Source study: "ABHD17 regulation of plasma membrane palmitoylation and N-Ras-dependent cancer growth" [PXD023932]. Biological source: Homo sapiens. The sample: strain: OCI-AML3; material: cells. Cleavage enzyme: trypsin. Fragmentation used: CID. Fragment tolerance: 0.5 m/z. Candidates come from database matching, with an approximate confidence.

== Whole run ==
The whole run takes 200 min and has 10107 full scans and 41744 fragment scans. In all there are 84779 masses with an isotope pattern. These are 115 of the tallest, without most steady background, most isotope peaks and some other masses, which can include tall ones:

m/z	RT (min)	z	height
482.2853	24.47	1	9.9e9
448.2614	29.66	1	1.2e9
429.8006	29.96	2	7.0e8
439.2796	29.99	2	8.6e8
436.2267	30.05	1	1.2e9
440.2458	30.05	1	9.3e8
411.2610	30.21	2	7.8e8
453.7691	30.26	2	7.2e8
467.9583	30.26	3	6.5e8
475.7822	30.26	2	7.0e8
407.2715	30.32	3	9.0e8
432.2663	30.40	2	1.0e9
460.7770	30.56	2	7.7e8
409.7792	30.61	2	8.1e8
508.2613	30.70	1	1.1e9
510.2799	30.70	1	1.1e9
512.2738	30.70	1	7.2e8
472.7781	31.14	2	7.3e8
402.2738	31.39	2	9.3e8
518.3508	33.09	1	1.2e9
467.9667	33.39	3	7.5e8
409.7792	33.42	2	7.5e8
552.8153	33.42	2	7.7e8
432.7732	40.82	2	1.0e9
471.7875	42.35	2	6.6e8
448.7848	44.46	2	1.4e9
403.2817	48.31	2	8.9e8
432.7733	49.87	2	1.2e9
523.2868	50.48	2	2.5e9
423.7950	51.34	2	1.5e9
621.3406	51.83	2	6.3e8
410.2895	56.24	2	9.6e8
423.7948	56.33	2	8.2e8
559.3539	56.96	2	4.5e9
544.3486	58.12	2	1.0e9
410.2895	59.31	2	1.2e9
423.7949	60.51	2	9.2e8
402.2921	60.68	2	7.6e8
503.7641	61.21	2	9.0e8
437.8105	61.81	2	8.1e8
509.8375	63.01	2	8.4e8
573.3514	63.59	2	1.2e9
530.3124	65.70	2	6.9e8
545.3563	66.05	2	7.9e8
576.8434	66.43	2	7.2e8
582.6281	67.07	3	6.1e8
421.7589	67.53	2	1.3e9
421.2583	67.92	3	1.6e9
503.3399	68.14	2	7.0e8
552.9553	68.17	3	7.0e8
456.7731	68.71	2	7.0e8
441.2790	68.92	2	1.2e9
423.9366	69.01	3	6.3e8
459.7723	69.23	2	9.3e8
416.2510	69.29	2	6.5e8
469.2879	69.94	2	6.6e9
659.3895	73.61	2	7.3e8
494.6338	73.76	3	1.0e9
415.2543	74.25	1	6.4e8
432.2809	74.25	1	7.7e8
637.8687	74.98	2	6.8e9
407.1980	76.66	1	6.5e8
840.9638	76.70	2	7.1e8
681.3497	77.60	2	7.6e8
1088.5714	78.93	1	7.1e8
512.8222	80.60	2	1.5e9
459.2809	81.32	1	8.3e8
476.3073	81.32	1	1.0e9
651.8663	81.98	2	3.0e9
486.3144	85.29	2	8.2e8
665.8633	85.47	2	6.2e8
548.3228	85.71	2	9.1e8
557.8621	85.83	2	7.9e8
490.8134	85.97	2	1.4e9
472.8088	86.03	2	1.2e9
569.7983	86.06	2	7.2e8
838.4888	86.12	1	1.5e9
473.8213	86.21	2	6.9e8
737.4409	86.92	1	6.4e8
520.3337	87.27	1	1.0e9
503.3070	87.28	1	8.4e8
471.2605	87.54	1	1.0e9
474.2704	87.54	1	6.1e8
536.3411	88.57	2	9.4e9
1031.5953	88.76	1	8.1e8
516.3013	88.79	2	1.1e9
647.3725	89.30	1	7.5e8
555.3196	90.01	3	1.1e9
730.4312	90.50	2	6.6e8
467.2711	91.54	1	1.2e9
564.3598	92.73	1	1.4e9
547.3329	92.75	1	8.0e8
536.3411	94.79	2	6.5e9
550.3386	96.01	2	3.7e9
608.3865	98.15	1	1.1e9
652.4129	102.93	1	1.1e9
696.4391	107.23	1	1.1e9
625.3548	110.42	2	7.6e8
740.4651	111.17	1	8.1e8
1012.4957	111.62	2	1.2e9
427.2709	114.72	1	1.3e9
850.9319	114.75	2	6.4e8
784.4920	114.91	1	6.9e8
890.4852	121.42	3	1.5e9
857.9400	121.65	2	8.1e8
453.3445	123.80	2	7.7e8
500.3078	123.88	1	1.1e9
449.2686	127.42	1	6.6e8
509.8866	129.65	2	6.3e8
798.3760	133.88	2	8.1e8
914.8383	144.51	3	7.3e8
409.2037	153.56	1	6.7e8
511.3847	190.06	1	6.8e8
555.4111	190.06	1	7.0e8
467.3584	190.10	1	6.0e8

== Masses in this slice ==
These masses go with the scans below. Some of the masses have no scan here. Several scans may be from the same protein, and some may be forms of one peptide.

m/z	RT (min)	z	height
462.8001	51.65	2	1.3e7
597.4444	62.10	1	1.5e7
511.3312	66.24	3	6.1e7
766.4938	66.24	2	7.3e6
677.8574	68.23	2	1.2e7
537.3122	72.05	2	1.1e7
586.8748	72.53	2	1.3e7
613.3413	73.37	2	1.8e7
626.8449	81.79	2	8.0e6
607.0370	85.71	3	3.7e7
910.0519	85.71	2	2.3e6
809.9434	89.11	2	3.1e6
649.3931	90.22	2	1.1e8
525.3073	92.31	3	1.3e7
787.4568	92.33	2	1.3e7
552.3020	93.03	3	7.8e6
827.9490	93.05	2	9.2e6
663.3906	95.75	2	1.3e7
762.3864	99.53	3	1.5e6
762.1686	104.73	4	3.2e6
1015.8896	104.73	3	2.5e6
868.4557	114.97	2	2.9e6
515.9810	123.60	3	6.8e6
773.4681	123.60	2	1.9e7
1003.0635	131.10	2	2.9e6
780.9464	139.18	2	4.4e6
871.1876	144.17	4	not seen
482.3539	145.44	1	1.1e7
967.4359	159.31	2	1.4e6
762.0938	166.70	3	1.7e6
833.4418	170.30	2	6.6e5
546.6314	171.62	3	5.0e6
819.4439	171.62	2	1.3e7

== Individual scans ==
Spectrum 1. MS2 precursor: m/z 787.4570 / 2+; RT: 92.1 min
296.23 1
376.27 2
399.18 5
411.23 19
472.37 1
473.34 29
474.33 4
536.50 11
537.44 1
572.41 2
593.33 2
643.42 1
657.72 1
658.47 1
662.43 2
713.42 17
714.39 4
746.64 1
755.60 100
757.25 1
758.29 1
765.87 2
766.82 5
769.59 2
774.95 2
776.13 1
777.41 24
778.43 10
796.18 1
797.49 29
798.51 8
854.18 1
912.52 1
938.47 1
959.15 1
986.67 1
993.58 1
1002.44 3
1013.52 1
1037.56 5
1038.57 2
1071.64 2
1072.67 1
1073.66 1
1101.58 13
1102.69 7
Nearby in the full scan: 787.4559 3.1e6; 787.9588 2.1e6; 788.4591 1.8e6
Ranked matches:
1. (+229.16)-AM(+15.99)LTDPGAVPK(+229.16), 0.99
Protein: Palmitoyltransferase ZDHHC3 (ZDHHC3, Q9NYG2)
Peak identities: 376.27 -> y_1, 473.34 -> y_2, 572.41 -> y_3, 643.42 -> y_4, 797.49 -> y_6, 399.18 -> y_6²⁺, 777.41 -> b_5, 1002.44 -> b_8, 1101.58 -> b_9, 474.33 -> y_2 M+1, 798.51 -> y_6 M+1, 1102.69 -> b_9 M+1

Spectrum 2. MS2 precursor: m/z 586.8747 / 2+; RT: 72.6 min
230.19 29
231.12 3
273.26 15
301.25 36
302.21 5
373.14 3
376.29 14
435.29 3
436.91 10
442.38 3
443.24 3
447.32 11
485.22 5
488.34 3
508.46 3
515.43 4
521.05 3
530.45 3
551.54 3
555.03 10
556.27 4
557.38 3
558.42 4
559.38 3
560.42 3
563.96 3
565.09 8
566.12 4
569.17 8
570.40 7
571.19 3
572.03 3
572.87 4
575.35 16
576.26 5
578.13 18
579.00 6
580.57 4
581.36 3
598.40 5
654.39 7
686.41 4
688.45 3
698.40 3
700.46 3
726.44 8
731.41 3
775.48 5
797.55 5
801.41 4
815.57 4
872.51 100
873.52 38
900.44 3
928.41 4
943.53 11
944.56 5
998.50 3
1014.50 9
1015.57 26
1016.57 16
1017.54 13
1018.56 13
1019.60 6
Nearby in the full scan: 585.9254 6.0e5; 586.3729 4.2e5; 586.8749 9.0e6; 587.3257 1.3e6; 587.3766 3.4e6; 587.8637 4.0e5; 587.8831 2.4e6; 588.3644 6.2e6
Ranked matches:
1. (+229.16)-APSLQAK(+229.16), 0.75
2. (+229.16)-APSIQAK(+229.16), 0.25
These differ only by I and L, which have the same mass.
Protein: Transcriptional enhancer factor TEF-4 (TEAD2, Q15562) (or a close relative)
Peak identities, taking the likeliest candidate: 376.29 -> y_1, 447.32 -> y_2, 575.35 -> y_3, 688.45 -> y_4, 775.48 -> y_5, 872.51 -> y_6, 436.91 -> y_6²⁺, 301.25 -> b_1, 485.22 -> b_3, 598.40 -> b_4, 726.44 -> b_5, 797.55 -> b_6, 558.42 -> y_3-NH3, 273.26 -> a_1, 698.40 -> a_5, 578.13 -> precursor-H2O²⁺, 576.26 -> y_3 M+1, 873.52 -> y_6 M+1

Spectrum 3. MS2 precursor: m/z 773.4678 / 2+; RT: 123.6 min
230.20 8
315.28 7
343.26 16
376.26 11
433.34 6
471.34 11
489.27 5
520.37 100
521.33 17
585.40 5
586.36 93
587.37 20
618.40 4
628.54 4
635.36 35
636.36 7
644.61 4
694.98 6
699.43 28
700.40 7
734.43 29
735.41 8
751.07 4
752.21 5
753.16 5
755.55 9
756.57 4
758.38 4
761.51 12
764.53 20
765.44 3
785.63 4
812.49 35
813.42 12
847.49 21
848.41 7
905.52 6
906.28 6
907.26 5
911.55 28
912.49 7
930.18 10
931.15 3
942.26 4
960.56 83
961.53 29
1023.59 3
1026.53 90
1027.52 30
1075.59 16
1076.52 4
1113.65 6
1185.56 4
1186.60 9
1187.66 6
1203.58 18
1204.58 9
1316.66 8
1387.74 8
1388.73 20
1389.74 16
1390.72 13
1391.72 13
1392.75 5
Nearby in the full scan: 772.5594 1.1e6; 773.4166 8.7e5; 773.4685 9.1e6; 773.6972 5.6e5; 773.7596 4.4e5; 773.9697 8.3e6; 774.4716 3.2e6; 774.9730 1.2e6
Ranked matches:
1. (+229.16)-IQDLLVDSGK(+229.16), 0.99
Protein: Tumor necrosis factor receptor superfamily member 10A (TNFRSF10A, O00220)
Peak identities: 376.26 -> y_1, 433.34 -> y_2, 520.37 -> y_3, 635.36 -> y_4, 734.43 -> y_5, 847.49 -> y_6, 960.56 -> y_7, 1075.59 -> y_8, 1203.58 -> y_9, 343.26 -> b_1, 471.34 -> b_2, 586.36 -> b_3, 699.43 -> b_4, 812.49 -> b_5, 911.55 -> b_6, 1026.53 -> b_7, 1113.65 -> b_8, 618.40 -> y_4-NH3, 1185.56 -> y_9-H2O, 1186.60 -> y_9-NH3, 315.28 -> a_1, 764.53 -> precursor-H2O²⁺, 521.33 -> y_3 M+1, 587.37 -> b_3 M+1, 636.36 -> y_4 M+1, 700.40 -> b_4 M+1, 735.41 -> y_5 M+1, 813.42 -> b_5 M+1, 848.41 -> y_6 M+1, 912.49 -> b_6 M+1, 961.53 -> y_7 M+1, 1027.52 -> b_7 M+1, 1076.52 -> y_8 M+1, 1187.66 -> y_9-NH3 M+1, 1204.58 -> y_9 M+1

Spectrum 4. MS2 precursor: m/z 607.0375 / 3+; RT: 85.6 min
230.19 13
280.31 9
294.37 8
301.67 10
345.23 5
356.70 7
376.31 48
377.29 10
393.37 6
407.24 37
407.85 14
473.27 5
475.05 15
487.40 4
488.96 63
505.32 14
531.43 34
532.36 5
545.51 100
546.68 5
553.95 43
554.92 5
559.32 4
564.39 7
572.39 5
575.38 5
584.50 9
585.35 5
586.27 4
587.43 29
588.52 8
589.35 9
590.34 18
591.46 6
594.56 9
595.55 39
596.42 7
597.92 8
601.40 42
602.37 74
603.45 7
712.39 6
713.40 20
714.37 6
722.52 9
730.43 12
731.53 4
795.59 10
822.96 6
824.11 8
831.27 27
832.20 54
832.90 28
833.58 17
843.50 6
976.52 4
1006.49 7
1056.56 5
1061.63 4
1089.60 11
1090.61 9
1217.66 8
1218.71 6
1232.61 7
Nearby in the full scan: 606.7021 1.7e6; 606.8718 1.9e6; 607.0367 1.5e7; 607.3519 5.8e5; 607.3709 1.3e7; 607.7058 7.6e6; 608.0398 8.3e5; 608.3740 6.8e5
Ranked matches:
1. (+229.16)-K(+229.16)PEYLQPEK(+229.16), 0.99
Protein: Palmitoyltransferase ZDHHC3 (ZDHHC3, Q9NYG2)
Peak identities: 376.31 -> y_1, 505.32 -> y_2, 602.37 -> y_3, 301.67 -> y_3²⁺, 730.43 -> y_4, 843.50 -> y_5, 1006.49 -> y_6, 1232.61 -> y_8, 587.43 -> b_1, 294.37 -> b_1²⁺, 407.24 -> b_3²⁺, 976.52 -> b_4, 488.96 -> b_4²⁺, 1089.60 -> b_5, 545.51 -> b_5²⁺, 1217.66 -> b_6, 722.52 -> b_8²⁺, 487.40 -> y_2-H2O, 712.39 -> y_4-H2O, 356.70 -> y_4-H2O²⁺, 795.59 -> b_3-H2O, 713.40 -> y_4-NH3 or b_8-H2O²⁺, 601.40 -> precursor-H2O³⁺, 377.29 -> y_1 M+1, 588.52 -> b_1 M+1, 603.45 -> y_3 M+1, 731.53 -> y_4 M+1, 1090.61 -> b_5 M+1, 1218.71 -> b_6 M+1

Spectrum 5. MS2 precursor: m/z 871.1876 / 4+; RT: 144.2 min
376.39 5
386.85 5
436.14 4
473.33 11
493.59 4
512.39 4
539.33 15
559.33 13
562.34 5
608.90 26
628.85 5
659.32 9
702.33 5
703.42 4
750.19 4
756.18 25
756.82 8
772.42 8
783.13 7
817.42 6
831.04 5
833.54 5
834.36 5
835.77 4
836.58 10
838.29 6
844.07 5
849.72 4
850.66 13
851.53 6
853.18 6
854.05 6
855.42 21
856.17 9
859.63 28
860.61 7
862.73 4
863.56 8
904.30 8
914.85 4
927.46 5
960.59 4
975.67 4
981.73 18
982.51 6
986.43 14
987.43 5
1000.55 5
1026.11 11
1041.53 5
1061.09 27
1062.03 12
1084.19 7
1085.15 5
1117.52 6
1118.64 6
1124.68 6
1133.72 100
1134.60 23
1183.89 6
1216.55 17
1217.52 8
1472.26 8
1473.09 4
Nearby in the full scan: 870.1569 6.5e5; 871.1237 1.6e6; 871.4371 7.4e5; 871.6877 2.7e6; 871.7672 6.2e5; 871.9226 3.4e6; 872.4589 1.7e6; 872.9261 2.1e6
Ranked matches:
1. (+229.16)-S(+27.99)GDAAIVDMVPGK(+229.16)PMC(+57.02)VESFSDYPPLGR, 0.35
Protein: Elongation factor 1-alpha 1 (EEF1A1, P68104) (or a close relative), if the peptide is right
Peak identities: 539.33 -> y_5, 702.33 -> y_6, 817.42 -> y_7, 1133.72 -> y_18²⁺, 756.18 -> y_18³⁺, 659.32 -> b_5, 772.42 -> b_6, 986.43 -> b_8, 1117.52 -> b_9, 559.33 -> b_9²⁺, 1216.55 -> b_10, 608.90 -> b_10²⁺, 1472.26 -> b_23²⁺, 855.42 -> b_13-H2O²⁺, 987.43 -> b_8 M+1, 1217.52 -> b_10 M+1

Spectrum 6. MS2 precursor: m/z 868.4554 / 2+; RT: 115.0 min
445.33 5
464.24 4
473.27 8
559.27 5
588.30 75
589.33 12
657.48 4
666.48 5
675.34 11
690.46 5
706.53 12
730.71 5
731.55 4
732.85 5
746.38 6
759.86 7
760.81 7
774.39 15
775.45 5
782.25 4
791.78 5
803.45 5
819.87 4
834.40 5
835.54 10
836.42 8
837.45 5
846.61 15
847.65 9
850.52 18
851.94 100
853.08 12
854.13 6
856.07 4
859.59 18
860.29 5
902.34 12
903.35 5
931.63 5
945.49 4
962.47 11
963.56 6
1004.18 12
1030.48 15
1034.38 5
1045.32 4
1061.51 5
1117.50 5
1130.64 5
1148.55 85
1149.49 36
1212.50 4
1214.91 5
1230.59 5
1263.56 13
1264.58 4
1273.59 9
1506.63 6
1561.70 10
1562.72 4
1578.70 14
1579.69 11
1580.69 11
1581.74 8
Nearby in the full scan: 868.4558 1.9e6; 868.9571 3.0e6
Ranked matches:
1. (+229.16)-GWDSVQQSITMVR, 0.99
Protein: Mast cell-expressed membrane protein 1 (MCEMP1, Q8IX19)
Peak identities: 706.53 -> y_6, 834.40 -> y_7, 962.47 -> y_8, 1061.51 -> y_9, 1148.55 -> y_10, 1263.56 -> y_11, 473.27 -> b_2, 588.30 -> b_3, 675.34 -> b_4, 774.39 -> b_5, 902.34 -> b_6, 1030.48 -> b_7, 1117.50 -> b_8, 1230.59 -> b_9, 1561.70 -> b_12, 945.49 -> y_8-NH3, 1130.64 -> y_10-H2O, 1212.50 -> b_9-H2O, 445.33 -> a_2, 746.38 -> a_5, 859.59 -> precursor-H2O²⁺, 589.33 -> b_3 M+1, 775.45 -> b_5 M+1, 903.35 -> b_6 M+1, 963.56 -> y_8 M+1, 1149.49 -> y_10 M+1, 1264.58 -> y_11 M+1, 1562.72 -> b_12 M+1

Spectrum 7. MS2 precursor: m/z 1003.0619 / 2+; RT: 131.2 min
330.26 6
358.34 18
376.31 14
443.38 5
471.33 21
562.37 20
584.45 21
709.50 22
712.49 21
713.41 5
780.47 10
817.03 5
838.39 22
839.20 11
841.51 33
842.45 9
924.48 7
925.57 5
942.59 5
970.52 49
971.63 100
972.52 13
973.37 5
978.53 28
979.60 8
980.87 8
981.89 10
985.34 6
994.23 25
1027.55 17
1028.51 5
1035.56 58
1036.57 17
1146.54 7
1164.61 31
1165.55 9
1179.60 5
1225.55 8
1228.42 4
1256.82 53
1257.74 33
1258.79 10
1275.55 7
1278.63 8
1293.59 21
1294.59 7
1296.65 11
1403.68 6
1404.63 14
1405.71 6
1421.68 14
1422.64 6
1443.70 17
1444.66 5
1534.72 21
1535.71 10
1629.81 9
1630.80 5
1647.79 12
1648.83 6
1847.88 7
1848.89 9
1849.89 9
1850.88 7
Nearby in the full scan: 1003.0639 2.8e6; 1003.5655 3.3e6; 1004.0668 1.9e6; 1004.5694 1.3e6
Ranked matches:
1. (+229.16)-QILQEEGPTAFWK(+229.16), 0.99
Protein: Mitochondrial thiamine pyrophosphate carrier (SLC25A19, Q9HC21)
Peak identities: 376.31 -> y_1, 562.37 -> y_2, 709.50 -> y_3, 780.47 -> y_4, 978.53 -> y_6, 1035.56 -> y_7, 1164.61 -> y_8, 1293.59 -> y_9, 1421.68 -> y_10, 1534.72 -> y_11, 1647.79 -> y_12, 471.33 -> b_2, 584.45 -> b_3, 712.49 -> b_4, 841.51 -> b_5, 970.52 -> b_6, 1027.55 -> b_7, 1225.55 -> b_9, 1296.65 -> b_10, 1443.70 -> b_11, 1629.81 -> b_12, 1146.54 -> y_8-H2O, 1275.55 -> y_9-H2O, 1403.68 -> y_10-H2O, 1404.63 -> y_10-NH3, 1278.63 -> b_10-H2O, 330.26 -> a_1, 443.38 -> a_2, 942.59 -> a_6, 358.34 -> b_1 or y_1-H2O, 994.23 -> precursor-H2O²⁺, 713.41 -> b_4 M+1, 842.45 -> b_5 M+1, 979.60 -> y_6 M+1, 1028.51 -> b_7 M+1, 1036.57 -> y_7 M+1, 1165.55 -> y_8 M+1, 1294.59 -> y_9 M+1, 1405.71 -> y_10-NH3 M+1, 1422.64 -> y_10 M+1, 1444.66 -> b_11 M+1, 1535.71 -> y_11 M+1, 1648.83 -> y_12 M+1

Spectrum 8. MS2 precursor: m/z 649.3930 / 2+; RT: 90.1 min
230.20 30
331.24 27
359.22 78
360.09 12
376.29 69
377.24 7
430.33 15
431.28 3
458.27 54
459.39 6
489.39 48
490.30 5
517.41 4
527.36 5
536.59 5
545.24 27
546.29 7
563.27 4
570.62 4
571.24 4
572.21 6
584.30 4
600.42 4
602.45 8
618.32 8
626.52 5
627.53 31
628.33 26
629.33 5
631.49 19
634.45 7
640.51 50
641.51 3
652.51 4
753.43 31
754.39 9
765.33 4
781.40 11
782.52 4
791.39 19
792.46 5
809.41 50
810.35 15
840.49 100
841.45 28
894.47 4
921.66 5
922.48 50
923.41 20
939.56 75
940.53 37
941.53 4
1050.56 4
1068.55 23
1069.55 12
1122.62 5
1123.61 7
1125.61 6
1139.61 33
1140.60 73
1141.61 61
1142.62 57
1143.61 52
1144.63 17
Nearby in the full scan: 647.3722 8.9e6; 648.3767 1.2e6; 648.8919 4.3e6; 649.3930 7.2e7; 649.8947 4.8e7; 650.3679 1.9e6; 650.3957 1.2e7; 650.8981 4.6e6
Ranked matches:
1. (+229.16)-EVSTYIK(+229.16), 0.99
Protein: Elongation factor 1-alpha 1 (EEF1A1, P68104) (or a close relative)
Peak identities: 376.29 -> y_1, 489.39 -> y_2, 652.51 -> y_3, 753.43 -> y_4, 840.49 -> y_5, 939.56 -> y_6, 359.22 -> b_1, 458.27 -> b_2, 545.24 -> b_3, 809.41 -> b_5, 922.48 -> b_6, 634.45 -> y_3-H2O, 921.66 -> y_6-H2O, 527.36 -> b_3-H2O, 791.39 -> b_5-H2O, 331.24 -> a_1, 430.33 -> a_2, 517.41 -> a_3, 618.32 -> a_4, 781.40 -> a_5, 894.47 -> a_6, 640.51 -> precursor-H2O²⁺, 360.09 -> b_1 M+1, 459.39 -> b_2 M+1, 490.30 -> y_2 M+1, 546.29 -> b_3 M+1, 754.39 -> y_4 M+1, 792.46 -> b_5-H2O M+1, 810.35 -> b_5 M+1, 841.45 -> y_5 M+1, 923.41 -> b_6 M+1, 940.53 -> y_6 M+1

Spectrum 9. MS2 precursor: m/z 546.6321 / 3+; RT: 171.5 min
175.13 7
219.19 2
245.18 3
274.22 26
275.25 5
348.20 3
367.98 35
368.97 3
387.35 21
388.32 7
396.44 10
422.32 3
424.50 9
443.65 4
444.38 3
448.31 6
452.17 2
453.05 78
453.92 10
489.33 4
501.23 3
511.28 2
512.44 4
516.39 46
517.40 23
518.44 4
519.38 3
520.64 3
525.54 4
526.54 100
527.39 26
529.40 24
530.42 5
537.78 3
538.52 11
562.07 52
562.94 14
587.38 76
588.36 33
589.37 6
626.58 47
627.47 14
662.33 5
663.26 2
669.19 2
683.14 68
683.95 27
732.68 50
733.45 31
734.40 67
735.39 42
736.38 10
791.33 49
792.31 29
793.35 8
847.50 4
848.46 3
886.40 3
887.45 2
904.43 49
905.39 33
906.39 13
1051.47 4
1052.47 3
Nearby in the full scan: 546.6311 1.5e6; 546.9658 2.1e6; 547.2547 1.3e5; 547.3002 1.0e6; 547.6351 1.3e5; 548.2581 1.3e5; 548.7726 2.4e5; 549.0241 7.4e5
Ranked matches:
1. (+229.16)-SMVDELFAEIVR, 0.99
Protein: Ras-related protein Rap-2c (RAP2C, Q9Y3L5)
Peak identities: 175.13 -> y_1, 274.22 -> y_2, 387.35 -> y_3, 516.39 -> y_4, 587.38 -> y_5, 734.40 -> y_6, 367.98 -> y_6²⁺, 847.50 -> y_7, 424.50 -> y_7²⁺, 448.31 -> b_2, 662.33 -> b_4, 791.33 -> b_5, 396.44 -> b_5²⁺, 904.43 -> b_6, 453.05 -> b_6²⁺, 1051.47 -> b_7, 526.54 -> b_7²⁺, 562.07 -> b_8²⁺, 626.58 -> b_9²⁺, 683.14 -> b_10²⁺, 732.68 -> b_11²⁺, 529.40 -> b_3-H2O, 388.32 -> y_3 M+1, 530.42 -> b_3-H2O M+1, 588.36 -> y_5 M+1, 663.26 -> b_4 M+1, 792.31 -> b_5 M+1, 848.46 -> y_7 M+1, 905.39 -> b_6 M+1, 1052.47 -> b_7 M+1

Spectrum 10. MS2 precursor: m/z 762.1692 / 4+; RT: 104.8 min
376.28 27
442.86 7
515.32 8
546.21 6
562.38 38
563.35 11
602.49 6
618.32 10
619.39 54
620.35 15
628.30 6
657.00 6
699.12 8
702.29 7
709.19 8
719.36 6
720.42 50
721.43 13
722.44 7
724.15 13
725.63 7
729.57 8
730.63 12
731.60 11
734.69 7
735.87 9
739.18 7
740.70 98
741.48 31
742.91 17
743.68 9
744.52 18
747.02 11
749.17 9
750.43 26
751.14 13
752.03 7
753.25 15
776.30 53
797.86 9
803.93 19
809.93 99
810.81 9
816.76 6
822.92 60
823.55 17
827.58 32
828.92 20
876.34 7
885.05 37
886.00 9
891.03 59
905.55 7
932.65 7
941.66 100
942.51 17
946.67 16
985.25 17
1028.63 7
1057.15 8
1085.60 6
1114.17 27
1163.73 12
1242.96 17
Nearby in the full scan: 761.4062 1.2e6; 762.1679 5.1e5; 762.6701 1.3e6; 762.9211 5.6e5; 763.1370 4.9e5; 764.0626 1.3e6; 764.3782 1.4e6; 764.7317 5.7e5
Ranked matches:
1. (+229.16)-TPVK(+229.16)EPNSENVDISSGGGVTGWK(+229.16), 0.99
Protein: Ras-related protein Rab-10 (RAB10, P61026)
Peak identities: 376.28 -> y_1, 562.38 -> y_2, 619.39 -> y_3, 720.42 -> y_4, 442.86 -> b_4²⁺, 827.58 -> b_11²⁺, 885.05 -> b_12²⁺, 941.66 -> b_13²⁺, 985.25 -> b_14²⁺, 1028.63 -> b_15²⁺, 1057.15 -> b_16²⁺, 1085.60 -> b_17²⁺, 1114.17 -> b_18²⁺, 1163.73 -> b_19²⁺, 1242.96 -> b_21²⁺, 932.65 -> b_13-H2O²⁺, 563.35 -> y_2 M+1, 620.35 -> y_3 M+1, 721.43 -> y_4 M+1

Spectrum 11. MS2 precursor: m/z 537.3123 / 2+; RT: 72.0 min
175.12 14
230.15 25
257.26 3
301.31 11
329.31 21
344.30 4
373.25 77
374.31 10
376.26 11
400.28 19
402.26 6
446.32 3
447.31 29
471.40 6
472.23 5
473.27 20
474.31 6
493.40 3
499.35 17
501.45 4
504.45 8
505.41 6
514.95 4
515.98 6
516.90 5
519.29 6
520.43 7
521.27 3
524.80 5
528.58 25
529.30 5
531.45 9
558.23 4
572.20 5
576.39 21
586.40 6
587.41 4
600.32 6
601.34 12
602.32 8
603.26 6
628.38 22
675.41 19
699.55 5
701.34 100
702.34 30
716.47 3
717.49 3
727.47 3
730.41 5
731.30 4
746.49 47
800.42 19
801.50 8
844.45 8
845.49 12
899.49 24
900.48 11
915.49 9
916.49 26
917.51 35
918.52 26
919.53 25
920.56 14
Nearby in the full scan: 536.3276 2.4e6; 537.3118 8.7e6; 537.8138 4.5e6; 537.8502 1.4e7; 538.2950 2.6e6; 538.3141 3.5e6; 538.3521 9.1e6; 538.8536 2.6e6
Ranked matches:
1. (+229.16)-NEIDVVR, 0.99
Protein: Tumor necrosis factor receptor superfamily member 10A (TNFRSF10A, O00220)
Peak identities: 175.12 -> y_1, 373.25 -> y_3, 601.34 -> y_5, 301.31 -> y_5²⁺, 730.41 -> y_6, 344.30 -> b_1, 473.27 -> b_2, 586.40 -> b_3, 701.34 -> b_4, 800.42 -> b_5, 899.49 -> b_6, 528.58 -> precursor-H2O²⁺, 374.31 -> y_3 M+1, 474.31 -> b_2 M+1, 702.34 -> b_4 M+1, 801.50 -> b_5 M+1, 900.48 -> b_6 M+1

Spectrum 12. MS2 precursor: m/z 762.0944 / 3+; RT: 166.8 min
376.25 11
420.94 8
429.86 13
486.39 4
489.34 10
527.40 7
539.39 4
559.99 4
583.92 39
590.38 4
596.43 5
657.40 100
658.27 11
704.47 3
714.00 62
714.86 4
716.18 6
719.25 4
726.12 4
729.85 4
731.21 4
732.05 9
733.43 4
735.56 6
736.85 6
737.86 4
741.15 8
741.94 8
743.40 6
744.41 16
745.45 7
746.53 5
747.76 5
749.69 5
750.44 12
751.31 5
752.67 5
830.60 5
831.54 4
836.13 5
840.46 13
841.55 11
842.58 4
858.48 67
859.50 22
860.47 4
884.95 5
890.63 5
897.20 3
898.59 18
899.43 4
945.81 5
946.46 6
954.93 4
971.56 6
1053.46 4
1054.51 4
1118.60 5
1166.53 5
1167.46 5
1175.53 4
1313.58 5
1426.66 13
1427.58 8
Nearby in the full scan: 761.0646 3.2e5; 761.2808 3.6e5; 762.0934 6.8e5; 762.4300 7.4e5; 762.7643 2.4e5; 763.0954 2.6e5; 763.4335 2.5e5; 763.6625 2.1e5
Ranked matches:
1. (+229.16)-DVFADEFIFLPGNTLK(+229.16), 0.99
Protein: Dihydroxyacetone phosphate acyltransferase (GNPAT, O15228)
Peak identities: 376.25 -> y_1, 489.34 -> y_2, 590.38 -> y_3, 704.47 -> y_4, 858.48 -> y_6, 429.86 -> y_6²⁺, 971.56 -> y_7, 486.39 -> y_7²⁺, 1118.60 -> y_8, 559.99 -> y_8²⁺, 1053.46 -> b_7, 1166.53 -> b_8, 583.92 -> b_8²⁺, 1313.58 -> b_9, 657.40 -> b_9²⁺, 1426.66 -> b_10, 714.00 -> b_10²⁺, 898.59 -> b_14²⁺, 954.93 -> b_15²⁺, 743.40 -> y_5-H2O, 744.41 -> y_5-NH3, 840.46 -> y_6-H2O, 859.50 -> y_6 M+1, 1167.46 -> b_8 M+1, 1427.58 -> b_10 M+1

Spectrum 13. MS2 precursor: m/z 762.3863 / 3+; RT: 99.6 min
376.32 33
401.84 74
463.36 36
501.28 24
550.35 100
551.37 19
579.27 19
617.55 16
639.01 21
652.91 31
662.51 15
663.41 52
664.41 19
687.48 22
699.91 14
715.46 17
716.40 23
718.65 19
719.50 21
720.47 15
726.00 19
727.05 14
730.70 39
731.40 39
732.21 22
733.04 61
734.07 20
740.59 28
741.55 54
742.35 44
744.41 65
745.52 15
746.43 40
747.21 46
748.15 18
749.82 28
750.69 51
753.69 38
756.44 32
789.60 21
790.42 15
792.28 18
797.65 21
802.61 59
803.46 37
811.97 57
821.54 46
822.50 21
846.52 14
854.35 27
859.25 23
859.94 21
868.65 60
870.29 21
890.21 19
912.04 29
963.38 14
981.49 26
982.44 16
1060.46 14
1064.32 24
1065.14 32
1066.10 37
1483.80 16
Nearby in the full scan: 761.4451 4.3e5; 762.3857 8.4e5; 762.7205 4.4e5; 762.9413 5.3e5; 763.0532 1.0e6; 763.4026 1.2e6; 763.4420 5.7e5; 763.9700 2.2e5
Ranked matches:
1. (+229.16)-RDWDNSGPFC(+57.02)GTISSK(+229.16), 0.99
Protein: Protein PALS2 (PALS2, Q9NZW5)
Peak identities: 376.32 -> y_1, 463.36 -> y_2, 550.35 -> y_3, 663.41 -> y_4, 821.54 -> y_6, 981.49 -> y_7, 1483.80 -> y_12, 501.28 -> b_2, 687.48 -> b_3, 401.84 -> b_4²⁺, 1060.46 -> b_7, 579.27 -> b_8²⁺, 652.91 -> b_9²⁺, 733.04 -> b_10²⁺, 811.97 -> b_12²⁺, 868.65 -> b_13²⁺, 912.04 -> b_14²⁺, 756.44 -> precursor-H2O³⁺, 551.37 -> y_3 M+1, 664.41 -> y_4 M+1, 822.50 -> y_6 M+1, 982.44 -> y_7 M+1

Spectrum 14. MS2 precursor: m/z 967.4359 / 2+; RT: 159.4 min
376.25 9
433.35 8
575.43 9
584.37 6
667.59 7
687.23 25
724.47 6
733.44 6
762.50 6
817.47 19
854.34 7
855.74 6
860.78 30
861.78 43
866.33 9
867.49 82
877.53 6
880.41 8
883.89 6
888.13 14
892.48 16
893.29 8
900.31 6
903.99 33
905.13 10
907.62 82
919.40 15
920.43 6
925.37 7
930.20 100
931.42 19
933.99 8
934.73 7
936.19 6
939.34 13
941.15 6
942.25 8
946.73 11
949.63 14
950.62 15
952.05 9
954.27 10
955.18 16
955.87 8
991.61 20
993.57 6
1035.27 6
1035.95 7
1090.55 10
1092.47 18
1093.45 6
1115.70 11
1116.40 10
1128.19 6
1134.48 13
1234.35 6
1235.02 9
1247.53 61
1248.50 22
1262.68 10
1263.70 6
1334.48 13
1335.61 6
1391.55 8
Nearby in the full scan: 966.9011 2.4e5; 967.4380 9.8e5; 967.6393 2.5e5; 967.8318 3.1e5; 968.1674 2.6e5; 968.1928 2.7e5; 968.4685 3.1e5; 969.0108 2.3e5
Ranked matches: unknown

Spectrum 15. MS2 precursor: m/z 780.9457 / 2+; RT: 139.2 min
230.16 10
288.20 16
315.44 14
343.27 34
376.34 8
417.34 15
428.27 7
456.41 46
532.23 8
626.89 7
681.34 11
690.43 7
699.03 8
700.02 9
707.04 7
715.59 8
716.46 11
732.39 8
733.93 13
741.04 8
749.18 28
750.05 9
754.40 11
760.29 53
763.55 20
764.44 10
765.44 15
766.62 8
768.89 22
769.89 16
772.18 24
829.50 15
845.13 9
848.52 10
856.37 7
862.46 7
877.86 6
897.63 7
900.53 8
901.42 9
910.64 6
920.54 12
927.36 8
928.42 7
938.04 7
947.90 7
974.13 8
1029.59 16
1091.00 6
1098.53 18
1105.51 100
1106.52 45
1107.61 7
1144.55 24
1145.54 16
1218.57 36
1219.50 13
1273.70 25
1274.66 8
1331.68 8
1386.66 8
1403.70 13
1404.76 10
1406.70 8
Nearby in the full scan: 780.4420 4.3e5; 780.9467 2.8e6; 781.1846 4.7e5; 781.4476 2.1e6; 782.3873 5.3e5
Ranked matches:
1. (+229.16)-LLPYLAEDELR, 0.99
Protein: Platelet glycoprotein Ib beta chain (GP1BB, P13224)
Peak identities: 288.20 -> y_2, 417.34 -> y_3, 532.23 -> y_4, 732.39 -> y_6, 1105.51 -> y_9, 1218.57 -> y_10, 343.27 -> b_1, 456.41 -> b_2, 716.46 -> b_4, 829.50 -> b_5, 900.53 -> b_6, 1029.59 -> b_7, 1144.55 -> b_8, 1273.70 -> b_9, 1386.66 -> b_10, 428.27 -> a_2, 772.18 -> precursor-H2O²⁺, 1106.52 -> y_9 M+1, 1145.54 -> b_8 M+1, 1219.50 -> y_10 M+1, 1274.66 -> b_9 M+1

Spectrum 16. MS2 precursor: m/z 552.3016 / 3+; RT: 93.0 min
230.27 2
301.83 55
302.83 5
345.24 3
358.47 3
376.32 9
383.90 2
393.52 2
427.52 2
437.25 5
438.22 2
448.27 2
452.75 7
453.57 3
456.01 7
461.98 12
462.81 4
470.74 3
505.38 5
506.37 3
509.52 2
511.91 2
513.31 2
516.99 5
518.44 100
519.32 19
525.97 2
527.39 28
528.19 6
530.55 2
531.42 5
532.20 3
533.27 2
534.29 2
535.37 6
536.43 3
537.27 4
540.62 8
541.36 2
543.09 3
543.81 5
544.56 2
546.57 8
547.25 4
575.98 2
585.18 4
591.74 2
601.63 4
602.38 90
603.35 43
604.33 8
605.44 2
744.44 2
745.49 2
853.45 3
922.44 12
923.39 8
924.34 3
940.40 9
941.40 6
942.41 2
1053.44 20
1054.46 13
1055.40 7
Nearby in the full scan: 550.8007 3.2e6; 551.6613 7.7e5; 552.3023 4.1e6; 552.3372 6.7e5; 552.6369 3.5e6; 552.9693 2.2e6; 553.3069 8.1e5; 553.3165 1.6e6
Ranked matches:
1. (+229.16)-QMNYSSLPEK(+229.16), 0.99
Protein: Ras-related protein Rap-2c (RAP2C, Q9Y3L5)
Peak identities: 376.32 -> y_1, 505.38 -> y_2, 602.38 -> y_3, 301.83 -> y_3²⁺, 853.45 -> b_5, 940.40 -> b_6, 470.74 -> b_6²⁺, 1053.44 -> b_7, 922.44 -> b_6-H2O, 461.98 -> b_6-H2O²⁺, 518.44 -> b_7-H2O²⁺, 546.57 -> precursor-H2O³⁺, 923.39 -> b_6-H2O M+1, 941.40 -> b_6 M+1, 1054.46 -> b_7 M+1

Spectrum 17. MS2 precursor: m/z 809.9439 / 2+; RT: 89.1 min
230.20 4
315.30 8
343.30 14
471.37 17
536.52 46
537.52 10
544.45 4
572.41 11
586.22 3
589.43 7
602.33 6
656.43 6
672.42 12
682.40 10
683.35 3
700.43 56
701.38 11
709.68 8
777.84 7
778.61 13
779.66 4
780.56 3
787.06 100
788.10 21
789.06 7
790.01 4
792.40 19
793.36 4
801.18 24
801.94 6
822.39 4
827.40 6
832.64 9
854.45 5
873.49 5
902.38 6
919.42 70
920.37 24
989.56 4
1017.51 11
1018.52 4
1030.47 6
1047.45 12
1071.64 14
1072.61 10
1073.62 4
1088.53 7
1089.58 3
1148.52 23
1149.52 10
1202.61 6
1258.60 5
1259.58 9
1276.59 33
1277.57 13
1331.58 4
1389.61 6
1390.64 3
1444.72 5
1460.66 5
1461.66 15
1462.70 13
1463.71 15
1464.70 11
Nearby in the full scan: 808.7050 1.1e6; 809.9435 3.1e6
Ranked matches:
1. (+229.16)-IQTQPGYANT(+27.99)LR, 0.90
Protein: Solute carrier family 25 member 3 (SLC25A3, Q00325)
Peak identities: 602.33 -> y_5, 822.39 -> y_7, 919.42 -> y_8, 1047.45 -> y_9, 1148.52 -> y_10, 1276.59 -> y_11, 343.30 -> b_1, 471.37 -> b_2, 572.41 -> b_3, 700.43 -> b_4, 854.45 -> b_6, 1017.51 -> b_7, 1088.53 -> b_8, 1202.61 -> b_9, 1331.58 -> b_10, 1444.72 -> b_11, 902.38 -> y_8-NH3, 1030.47 -> y_9-NH3, 1258.60 -> y_11-H2O, 1259.58 -> y_11-NH3, 682.40 -> b_4-H2O, 315.30 -> a_1, 544.45 -> a_3, 672.42 -> a_4, 989.56 -> a_7, 801.18 -> precursor-H2O²⁺, 701.38 -> b_4 M+1, 920.37 -> y_8 M+1, 1018.52 -> b_7 M+1, 1089.58 -> b_8 M+1, 1149.52 -> y_10 M+1, 1277.57 -> y_11 M+1

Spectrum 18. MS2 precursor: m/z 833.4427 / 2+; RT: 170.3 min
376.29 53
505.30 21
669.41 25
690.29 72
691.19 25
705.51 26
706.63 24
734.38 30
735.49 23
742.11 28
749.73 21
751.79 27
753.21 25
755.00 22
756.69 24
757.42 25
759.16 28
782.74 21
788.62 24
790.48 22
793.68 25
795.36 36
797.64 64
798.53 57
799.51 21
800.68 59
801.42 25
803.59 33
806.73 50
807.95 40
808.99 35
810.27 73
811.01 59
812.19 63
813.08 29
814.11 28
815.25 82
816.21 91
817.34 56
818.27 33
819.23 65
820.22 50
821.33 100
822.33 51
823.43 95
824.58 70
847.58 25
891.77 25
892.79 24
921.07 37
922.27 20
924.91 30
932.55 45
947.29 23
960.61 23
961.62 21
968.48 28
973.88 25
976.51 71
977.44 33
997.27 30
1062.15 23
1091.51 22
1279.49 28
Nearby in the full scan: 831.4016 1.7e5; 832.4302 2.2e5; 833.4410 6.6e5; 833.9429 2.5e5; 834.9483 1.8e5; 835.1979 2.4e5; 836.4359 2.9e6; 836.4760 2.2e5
Ranked matches:
1. (+229.16)-S(+27.99)MVDELFAEIVR, 0.35
Protein: Ras-related protein Rap-2c (RAP2C, Q9Y3L5), if the peptide is right
Peak identities: 734.38 -> y_6, 847.58 -> y_7, 976.51 -> y_8, 1091.51 -> y_9, 690.29 -> b_4, 819.23 -> b_5, 932.55 -> b_6, 1279.49 -> b_9, 801.42 -> b_5-H2O, 691.19 -> b_4 M+1, 977.44 -> y_8 M+1

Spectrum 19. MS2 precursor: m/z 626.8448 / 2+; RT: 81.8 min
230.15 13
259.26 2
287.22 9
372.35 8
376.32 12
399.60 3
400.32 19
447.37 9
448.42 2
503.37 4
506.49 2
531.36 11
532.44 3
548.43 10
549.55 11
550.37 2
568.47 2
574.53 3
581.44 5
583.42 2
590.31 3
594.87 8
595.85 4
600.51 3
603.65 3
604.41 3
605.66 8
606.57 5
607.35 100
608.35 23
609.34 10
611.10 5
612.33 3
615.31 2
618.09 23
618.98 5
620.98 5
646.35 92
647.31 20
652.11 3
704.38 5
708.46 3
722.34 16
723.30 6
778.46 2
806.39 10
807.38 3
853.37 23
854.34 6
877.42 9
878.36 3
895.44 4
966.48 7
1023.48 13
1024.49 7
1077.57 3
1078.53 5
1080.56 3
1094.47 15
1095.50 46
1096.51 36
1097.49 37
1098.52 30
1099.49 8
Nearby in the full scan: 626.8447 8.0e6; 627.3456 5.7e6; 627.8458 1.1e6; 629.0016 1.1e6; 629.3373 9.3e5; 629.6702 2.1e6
Ranked matches:
1. (+229.16)-GLMDC(+57.02)AK(+229.16), 0.99
Protein: Mitochondrial thiamine pyrophosphate carrier (SLC25A19, Q9HC21)
Peak identities: 376.32 -> y_1, 447.37 -> y_2, 607.35 -> y_3, 722.34 -> y_4, 853.37 -> y_5, 966.48 -> y_6, 287.22 -> b_1, 400.32 -> b_2, 531.36 -> b_3, 646.35 -> b_4, 806.39 -> b_5, 877.42 -> b_6, 590.31 -> y_3-NH3, 704.38 -> y_4-H2O, 259.26 -> a_1, 372.35 -> a_2, 503.37 -> a_3, 618.09 -> precursor-H2O²⁺, 448.42 -> y_2 M+1, 532.44 -> b_3 M+1, 608.35 -> y_3 M+1, 647.31 -> b_4 M+1, 723.30 -> y_4 M+1, 807.38 -> b_5 M+1, 854.34 -> y_5 M+1, 878.36 -> b_6 M+1

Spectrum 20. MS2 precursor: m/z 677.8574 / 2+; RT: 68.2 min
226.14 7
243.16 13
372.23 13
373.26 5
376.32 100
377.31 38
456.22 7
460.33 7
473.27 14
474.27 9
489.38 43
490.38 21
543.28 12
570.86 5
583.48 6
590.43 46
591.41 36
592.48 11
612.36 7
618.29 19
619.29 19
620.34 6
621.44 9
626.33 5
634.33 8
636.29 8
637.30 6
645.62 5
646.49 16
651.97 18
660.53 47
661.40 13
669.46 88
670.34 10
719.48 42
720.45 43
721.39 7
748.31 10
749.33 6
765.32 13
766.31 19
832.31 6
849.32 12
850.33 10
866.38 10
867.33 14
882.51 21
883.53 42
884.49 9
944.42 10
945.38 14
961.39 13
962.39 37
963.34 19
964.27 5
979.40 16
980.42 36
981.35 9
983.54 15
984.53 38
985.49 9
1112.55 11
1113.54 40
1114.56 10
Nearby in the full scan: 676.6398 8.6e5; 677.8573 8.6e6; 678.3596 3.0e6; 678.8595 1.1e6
Ranked matches:
1. NQETYETLK(+229.16), 0.99
Protein: High affinity immunoglobulin epsilon receptor subunit gamma (FCER1G, P30273)
Peak identities: 376.32 -> y_1, 489.38 -> y_2, 590.43 -> y_3, 719.48 -> y_4, 882.51 -> y_5, 983.54 -> y_6, 1112.55 -> y_7, 243.16 -> b_2, 372.23 -> b_3, 473.27 -> b_4, 636.29 -> b_5, 765.32 -> b_6, 866.38 -> b_7, 979.40 -> b_8, 226.14 -> b_2-NH3, 456.22 -> b_4-NH3, 618.29 -> b_5-H2O, 748.31 -> b_6-NH3, 849.32 -> b_7-NH3, 961.39 -> b_8-H2O, 962.39 -> b_8-NH3, 749.33 -> b_6-NH3 M+1, 963.34 -> b_8-NH3 M+1

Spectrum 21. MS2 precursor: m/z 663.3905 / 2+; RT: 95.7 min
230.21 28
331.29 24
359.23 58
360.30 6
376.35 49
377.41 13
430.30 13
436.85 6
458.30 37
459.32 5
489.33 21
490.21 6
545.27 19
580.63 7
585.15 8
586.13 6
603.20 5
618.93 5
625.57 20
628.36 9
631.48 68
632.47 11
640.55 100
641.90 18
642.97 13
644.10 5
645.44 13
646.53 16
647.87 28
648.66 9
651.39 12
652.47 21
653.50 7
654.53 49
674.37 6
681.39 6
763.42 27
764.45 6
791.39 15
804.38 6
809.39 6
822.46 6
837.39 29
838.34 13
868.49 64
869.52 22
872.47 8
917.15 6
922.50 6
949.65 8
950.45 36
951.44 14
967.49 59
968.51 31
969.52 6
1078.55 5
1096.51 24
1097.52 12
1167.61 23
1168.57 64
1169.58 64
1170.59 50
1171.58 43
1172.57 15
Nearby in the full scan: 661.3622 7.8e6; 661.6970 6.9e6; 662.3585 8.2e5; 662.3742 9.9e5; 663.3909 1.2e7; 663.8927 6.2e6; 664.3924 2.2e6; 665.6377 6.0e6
Against scan 8, this peptide measures about 27.99 Da heavier. Shared peaks include that scan's b_1, b_2, b_3, y_1, y_2 and y_3. Shifted by that mass: scan 8's b_5 to 837.39, b_6 to 950.45, y_5 to 868.49, y_6 to 967.49.
Ranked matches:
1. (+229.16)-EVST(+27.99)YIK(+229.16), 0.85
Protein: Elongation factor 1-alpha 1 (EEF1A1, P68104) (or a close relative)
Peak identities: 376.35 -> y_1, 489.33 -> y_2, 652.47 -> y_3, 868.49 -> y_5, 967.49 -> y_6, 359.23 -> b_1, 458.30 -> b_2, 545.27 -> b_3, 674.37 -> b_4, 837.39 -> b_5, 950.45 -> b_6, 763.42 -> y_4-H2O, 949.65 -> y_6-H2O, 331.29 -> a_1, 430.30 -> a_2, 809.39 -> a_5, 922.50 -> a_6, 654.53 -> precursor-H2O²⁺, 360.30 -> b_1 M+1, 377.41 -> y_1 M+1, 459.32 -> b_2 M+1, 490.21 -> y_2 M+1, 653.50 -> y_3 M+1, 838.34 -> b_5 M+1, 869.52 -> y_5 M+1, 951.44 -> b_6 M+1, 968.51 -> y_6 M+1

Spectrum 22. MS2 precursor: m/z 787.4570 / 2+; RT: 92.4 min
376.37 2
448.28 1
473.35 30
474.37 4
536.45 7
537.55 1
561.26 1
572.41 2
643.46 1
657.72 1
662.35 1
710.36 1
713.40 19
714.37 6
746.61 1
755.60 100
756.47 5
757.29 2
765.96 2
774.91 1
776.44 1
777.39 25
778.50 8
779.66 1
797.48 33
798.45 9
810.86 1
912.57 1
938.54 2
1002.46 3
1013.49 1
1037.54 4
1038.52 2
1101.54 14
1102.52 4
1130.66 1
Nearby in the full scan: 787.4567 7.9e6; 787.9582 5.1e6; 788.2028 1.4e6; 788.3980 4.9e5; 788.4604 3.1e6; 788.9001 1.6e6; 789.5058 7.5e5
Same precursor as scan 1 and at about the same time. Recurring here: that scan's b_5, b_8, b_9, y_1, y_2, y_3, y_4 and y_6.
Ranked matches:
1. (+229.16)-AM(+15.99)LTDPGAVPK(+229.16), 0.99
Protein: Palmitoyltransferase ZDHHC3 (ZDHHC3, Q9NYG2)
Peak identities: 376.37 -> y_1, 473.35 -> y_2, 572.41 -> y_3, 643.46 -> y_4, 797.48 -> y_6, 777.39 -> b_5, 1002.46 -> b_8, 1101.54 -> b_9, 474.37 -> y_2 M+1, 798.45 -> y_6 M+1, 1102.52 -> b_9 M+1

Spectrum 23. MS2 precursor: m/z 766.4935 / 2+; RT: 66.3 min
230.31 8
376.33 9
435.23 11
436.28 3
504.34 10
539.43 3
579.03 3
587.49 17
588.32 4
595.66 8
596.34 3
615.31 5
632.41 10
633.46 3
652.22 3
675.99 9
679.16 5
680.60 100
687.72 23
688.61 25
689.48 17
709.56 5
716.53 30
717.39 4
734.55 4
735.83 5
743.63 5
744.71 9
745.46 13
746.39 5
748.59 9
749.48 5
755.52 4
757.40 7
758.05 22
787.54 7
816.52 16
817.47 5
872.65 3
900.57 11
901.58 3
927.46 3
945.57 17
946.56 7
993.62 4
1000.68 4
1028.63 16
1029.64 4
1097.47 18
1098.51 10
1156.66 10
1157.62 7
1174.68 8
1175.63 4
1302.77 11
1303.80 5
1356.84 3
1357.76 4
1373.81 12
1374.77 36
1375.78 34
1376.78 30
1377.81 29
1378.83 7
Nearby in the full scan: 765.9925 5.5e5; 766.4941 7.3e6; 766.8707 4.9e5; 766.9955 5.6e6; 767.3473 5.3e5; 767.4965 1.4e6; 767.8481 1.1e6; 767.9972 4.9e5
Ranked matches:
1. (+229.16)-K(+229.16)EALQQK(+229.16), 0.99
Protein: U6 snRNA-associated Sm-like protein LSm2 (LSM2, Q9Y333)
Peak identities: 376.33 -> y_1, 504.34 -> y_2, 632.41 -> y_3, 745.46 -> y_4, 816.52 -> y_5, 945.57 -> y_6, 587.49 -> b_1, 716.53 -> b_2, 787.54 -> b_3, 900.57 -> b_4, 1028.63 -> b_5, 1156.66 -> b_6, 615.31 -> y_3-NH3, 927.46 -> y_6-H2O, 688.61 -> a_2, 872.65 -> a_4, 1000.68 -> a_5, 588.32 -> b_1 M+1, 633.46 -> y_3 M+1, 717.39 -> b_2 M+1, 746.39 -> y_4 M+1, 817.47 -> y_5 M+1, 901.58 -> b_4 M+1, 946.56 -> y_6 M+1, 1029.64 -> b_5 M+1, 1157.62 -> b_6 M+1

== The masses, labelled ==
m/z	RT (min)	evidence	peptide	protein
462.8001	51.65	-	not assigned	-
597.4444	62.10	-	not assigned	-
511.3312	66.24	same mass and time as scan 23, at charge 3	(+229.16)-K(+229.16)EALQQK(+229.16)	LSM2
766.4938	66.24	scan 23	(+229.16)-K(+229.16)EALQQK(+229.16)	LSM2
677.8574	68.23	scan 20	NQETYETLK(+229.16)	FCER1G
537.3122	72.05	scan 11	(+229.16)-NEIDVVR	TNFRSF10A
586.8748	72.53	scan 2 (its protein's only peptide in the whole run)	(+229.16)-APSLQAK(+229.16) (I or L uncertain)	TEAD2 (or a close relative) (rests on one peptide)
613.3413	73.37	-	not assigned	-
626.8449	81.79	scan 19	(+229.16)-GLMDC(+57.02)AK(+229.16)	SLC25A19
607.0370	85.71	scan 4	(+229.16)-K(+229.16)PEYLQPEK(+229.16)	ZDHHC3
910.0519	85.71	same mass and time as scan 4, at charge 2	(+229.16)-K(+229.16)PEYLQPEK(+229.16)	ZDHHC3
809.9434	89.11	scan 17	(+229.16)-IQTQPGYANT(+27.99)LR	SLC25A3
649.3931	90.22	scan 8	(+229.16)-EVSTYIK(+229.16)	EEF1A1 (or a close relative)
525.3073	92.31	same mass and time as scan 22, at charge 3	(+229.16)-AM(+15.99)LTDPGAVPK(+229.16)	ZDHHC3
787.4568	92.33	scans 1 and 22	(+229.16)-AM(+15.99)LTDPGAVPK(+229.16)	ZDHHC3
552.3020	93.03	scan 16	(+229.16)-QMNYSSLPEK(+229.16)	RAP2C
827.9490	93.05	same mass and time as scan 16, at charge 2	(+229.16)-QMNYSSLPEK(+229.16)	RAP2C
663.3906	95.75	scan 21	(+229.16)-EVST(+27.99)YIK(+229.16)	EEF1A1 (or a close relative)
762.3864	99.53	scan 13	(+229.16)-RDWDNSGPFC(+57.02)GTISSK(+229.16)	PALS2
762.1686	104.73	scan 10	(+229.16)-TPVK(+229.16)EPNSENVDISSGGGVTGWK(+229.16)	RAB10
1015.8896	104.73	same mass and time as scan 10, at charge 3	(+229.16)-TPVK(+229.16)EPNSENVDISSGGGVTGWK(+229.16)	RAB10
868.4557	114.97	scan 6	(+229.16)-GWDSVQQSITMVR	MCEMP1
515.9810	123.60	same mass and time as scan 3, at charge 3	(+229.16)-IQDLLVDSGK(+229.16)	TNFRSF10A
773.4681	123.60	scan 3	(+229.16)-IQDLLVDSGK(+229.16)	TNFRSF10A
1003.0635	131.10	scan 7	(+229.16)-QILQEEGPTAFWK(+229.16)	SLC25A19
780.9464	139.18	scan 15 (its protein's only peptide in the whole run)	(+229.16)-LLPYLAEDELR	GP1BB (rests on one peptide)
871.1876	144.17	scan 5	(+229.16)-S(+27.99)GDAAIVDMVPGK(+229.16)PMC(+57.02)VESFSDYPPLGR (only a guess)	EEF1A1 (or a close relative), if the peptide is right
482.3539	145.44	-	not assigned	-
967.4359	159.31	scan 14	not assigned	-
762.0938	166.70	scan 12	(+229.16)-DVFADEFIFLPGNTLK(+229.16)	GNPAT
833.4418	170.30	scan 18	(+229.16)-S(+27.99)MVDELFAEIVR (only a guess)	RAP2C, if the peptide is right
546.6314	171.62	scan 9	(+229.16)-SMVDELFAEIVR	RAP2C
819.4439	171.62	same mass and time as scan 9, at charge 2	(+229.16)-SMVDELFAEIVR	RAP2C

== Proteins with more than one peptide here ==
- Scans 1, 4 and 22: 2 peptides of Palmitoyltransferase ZDHHC3 (ZDHHC3, Q9NYG2). These scans cover residues 15-23 and 97-107 of its 299 residues.
- Scans 3 and 11: 2 peptides of Tumor necrosis factor receptor superfamily member 10A (TNFRSF10A, O00220). These scans cover residues 392-398 and 444-453 of its 468 residues.
- Scans 7 and 19: 2 peptides of Mitochondrial thiamine pyrophosphate carrier (SLC25A19, Q9HC21). These scans cover residues 68-80 and 264-270 of its 320 residues.
- Scans 9 and 16: 2 peptides of Ras-related protein Rap-2c (RAP2C, Q9Y3L5). These scans cover residues 151-172 of its 183 residues. Scan 18 may belong here too.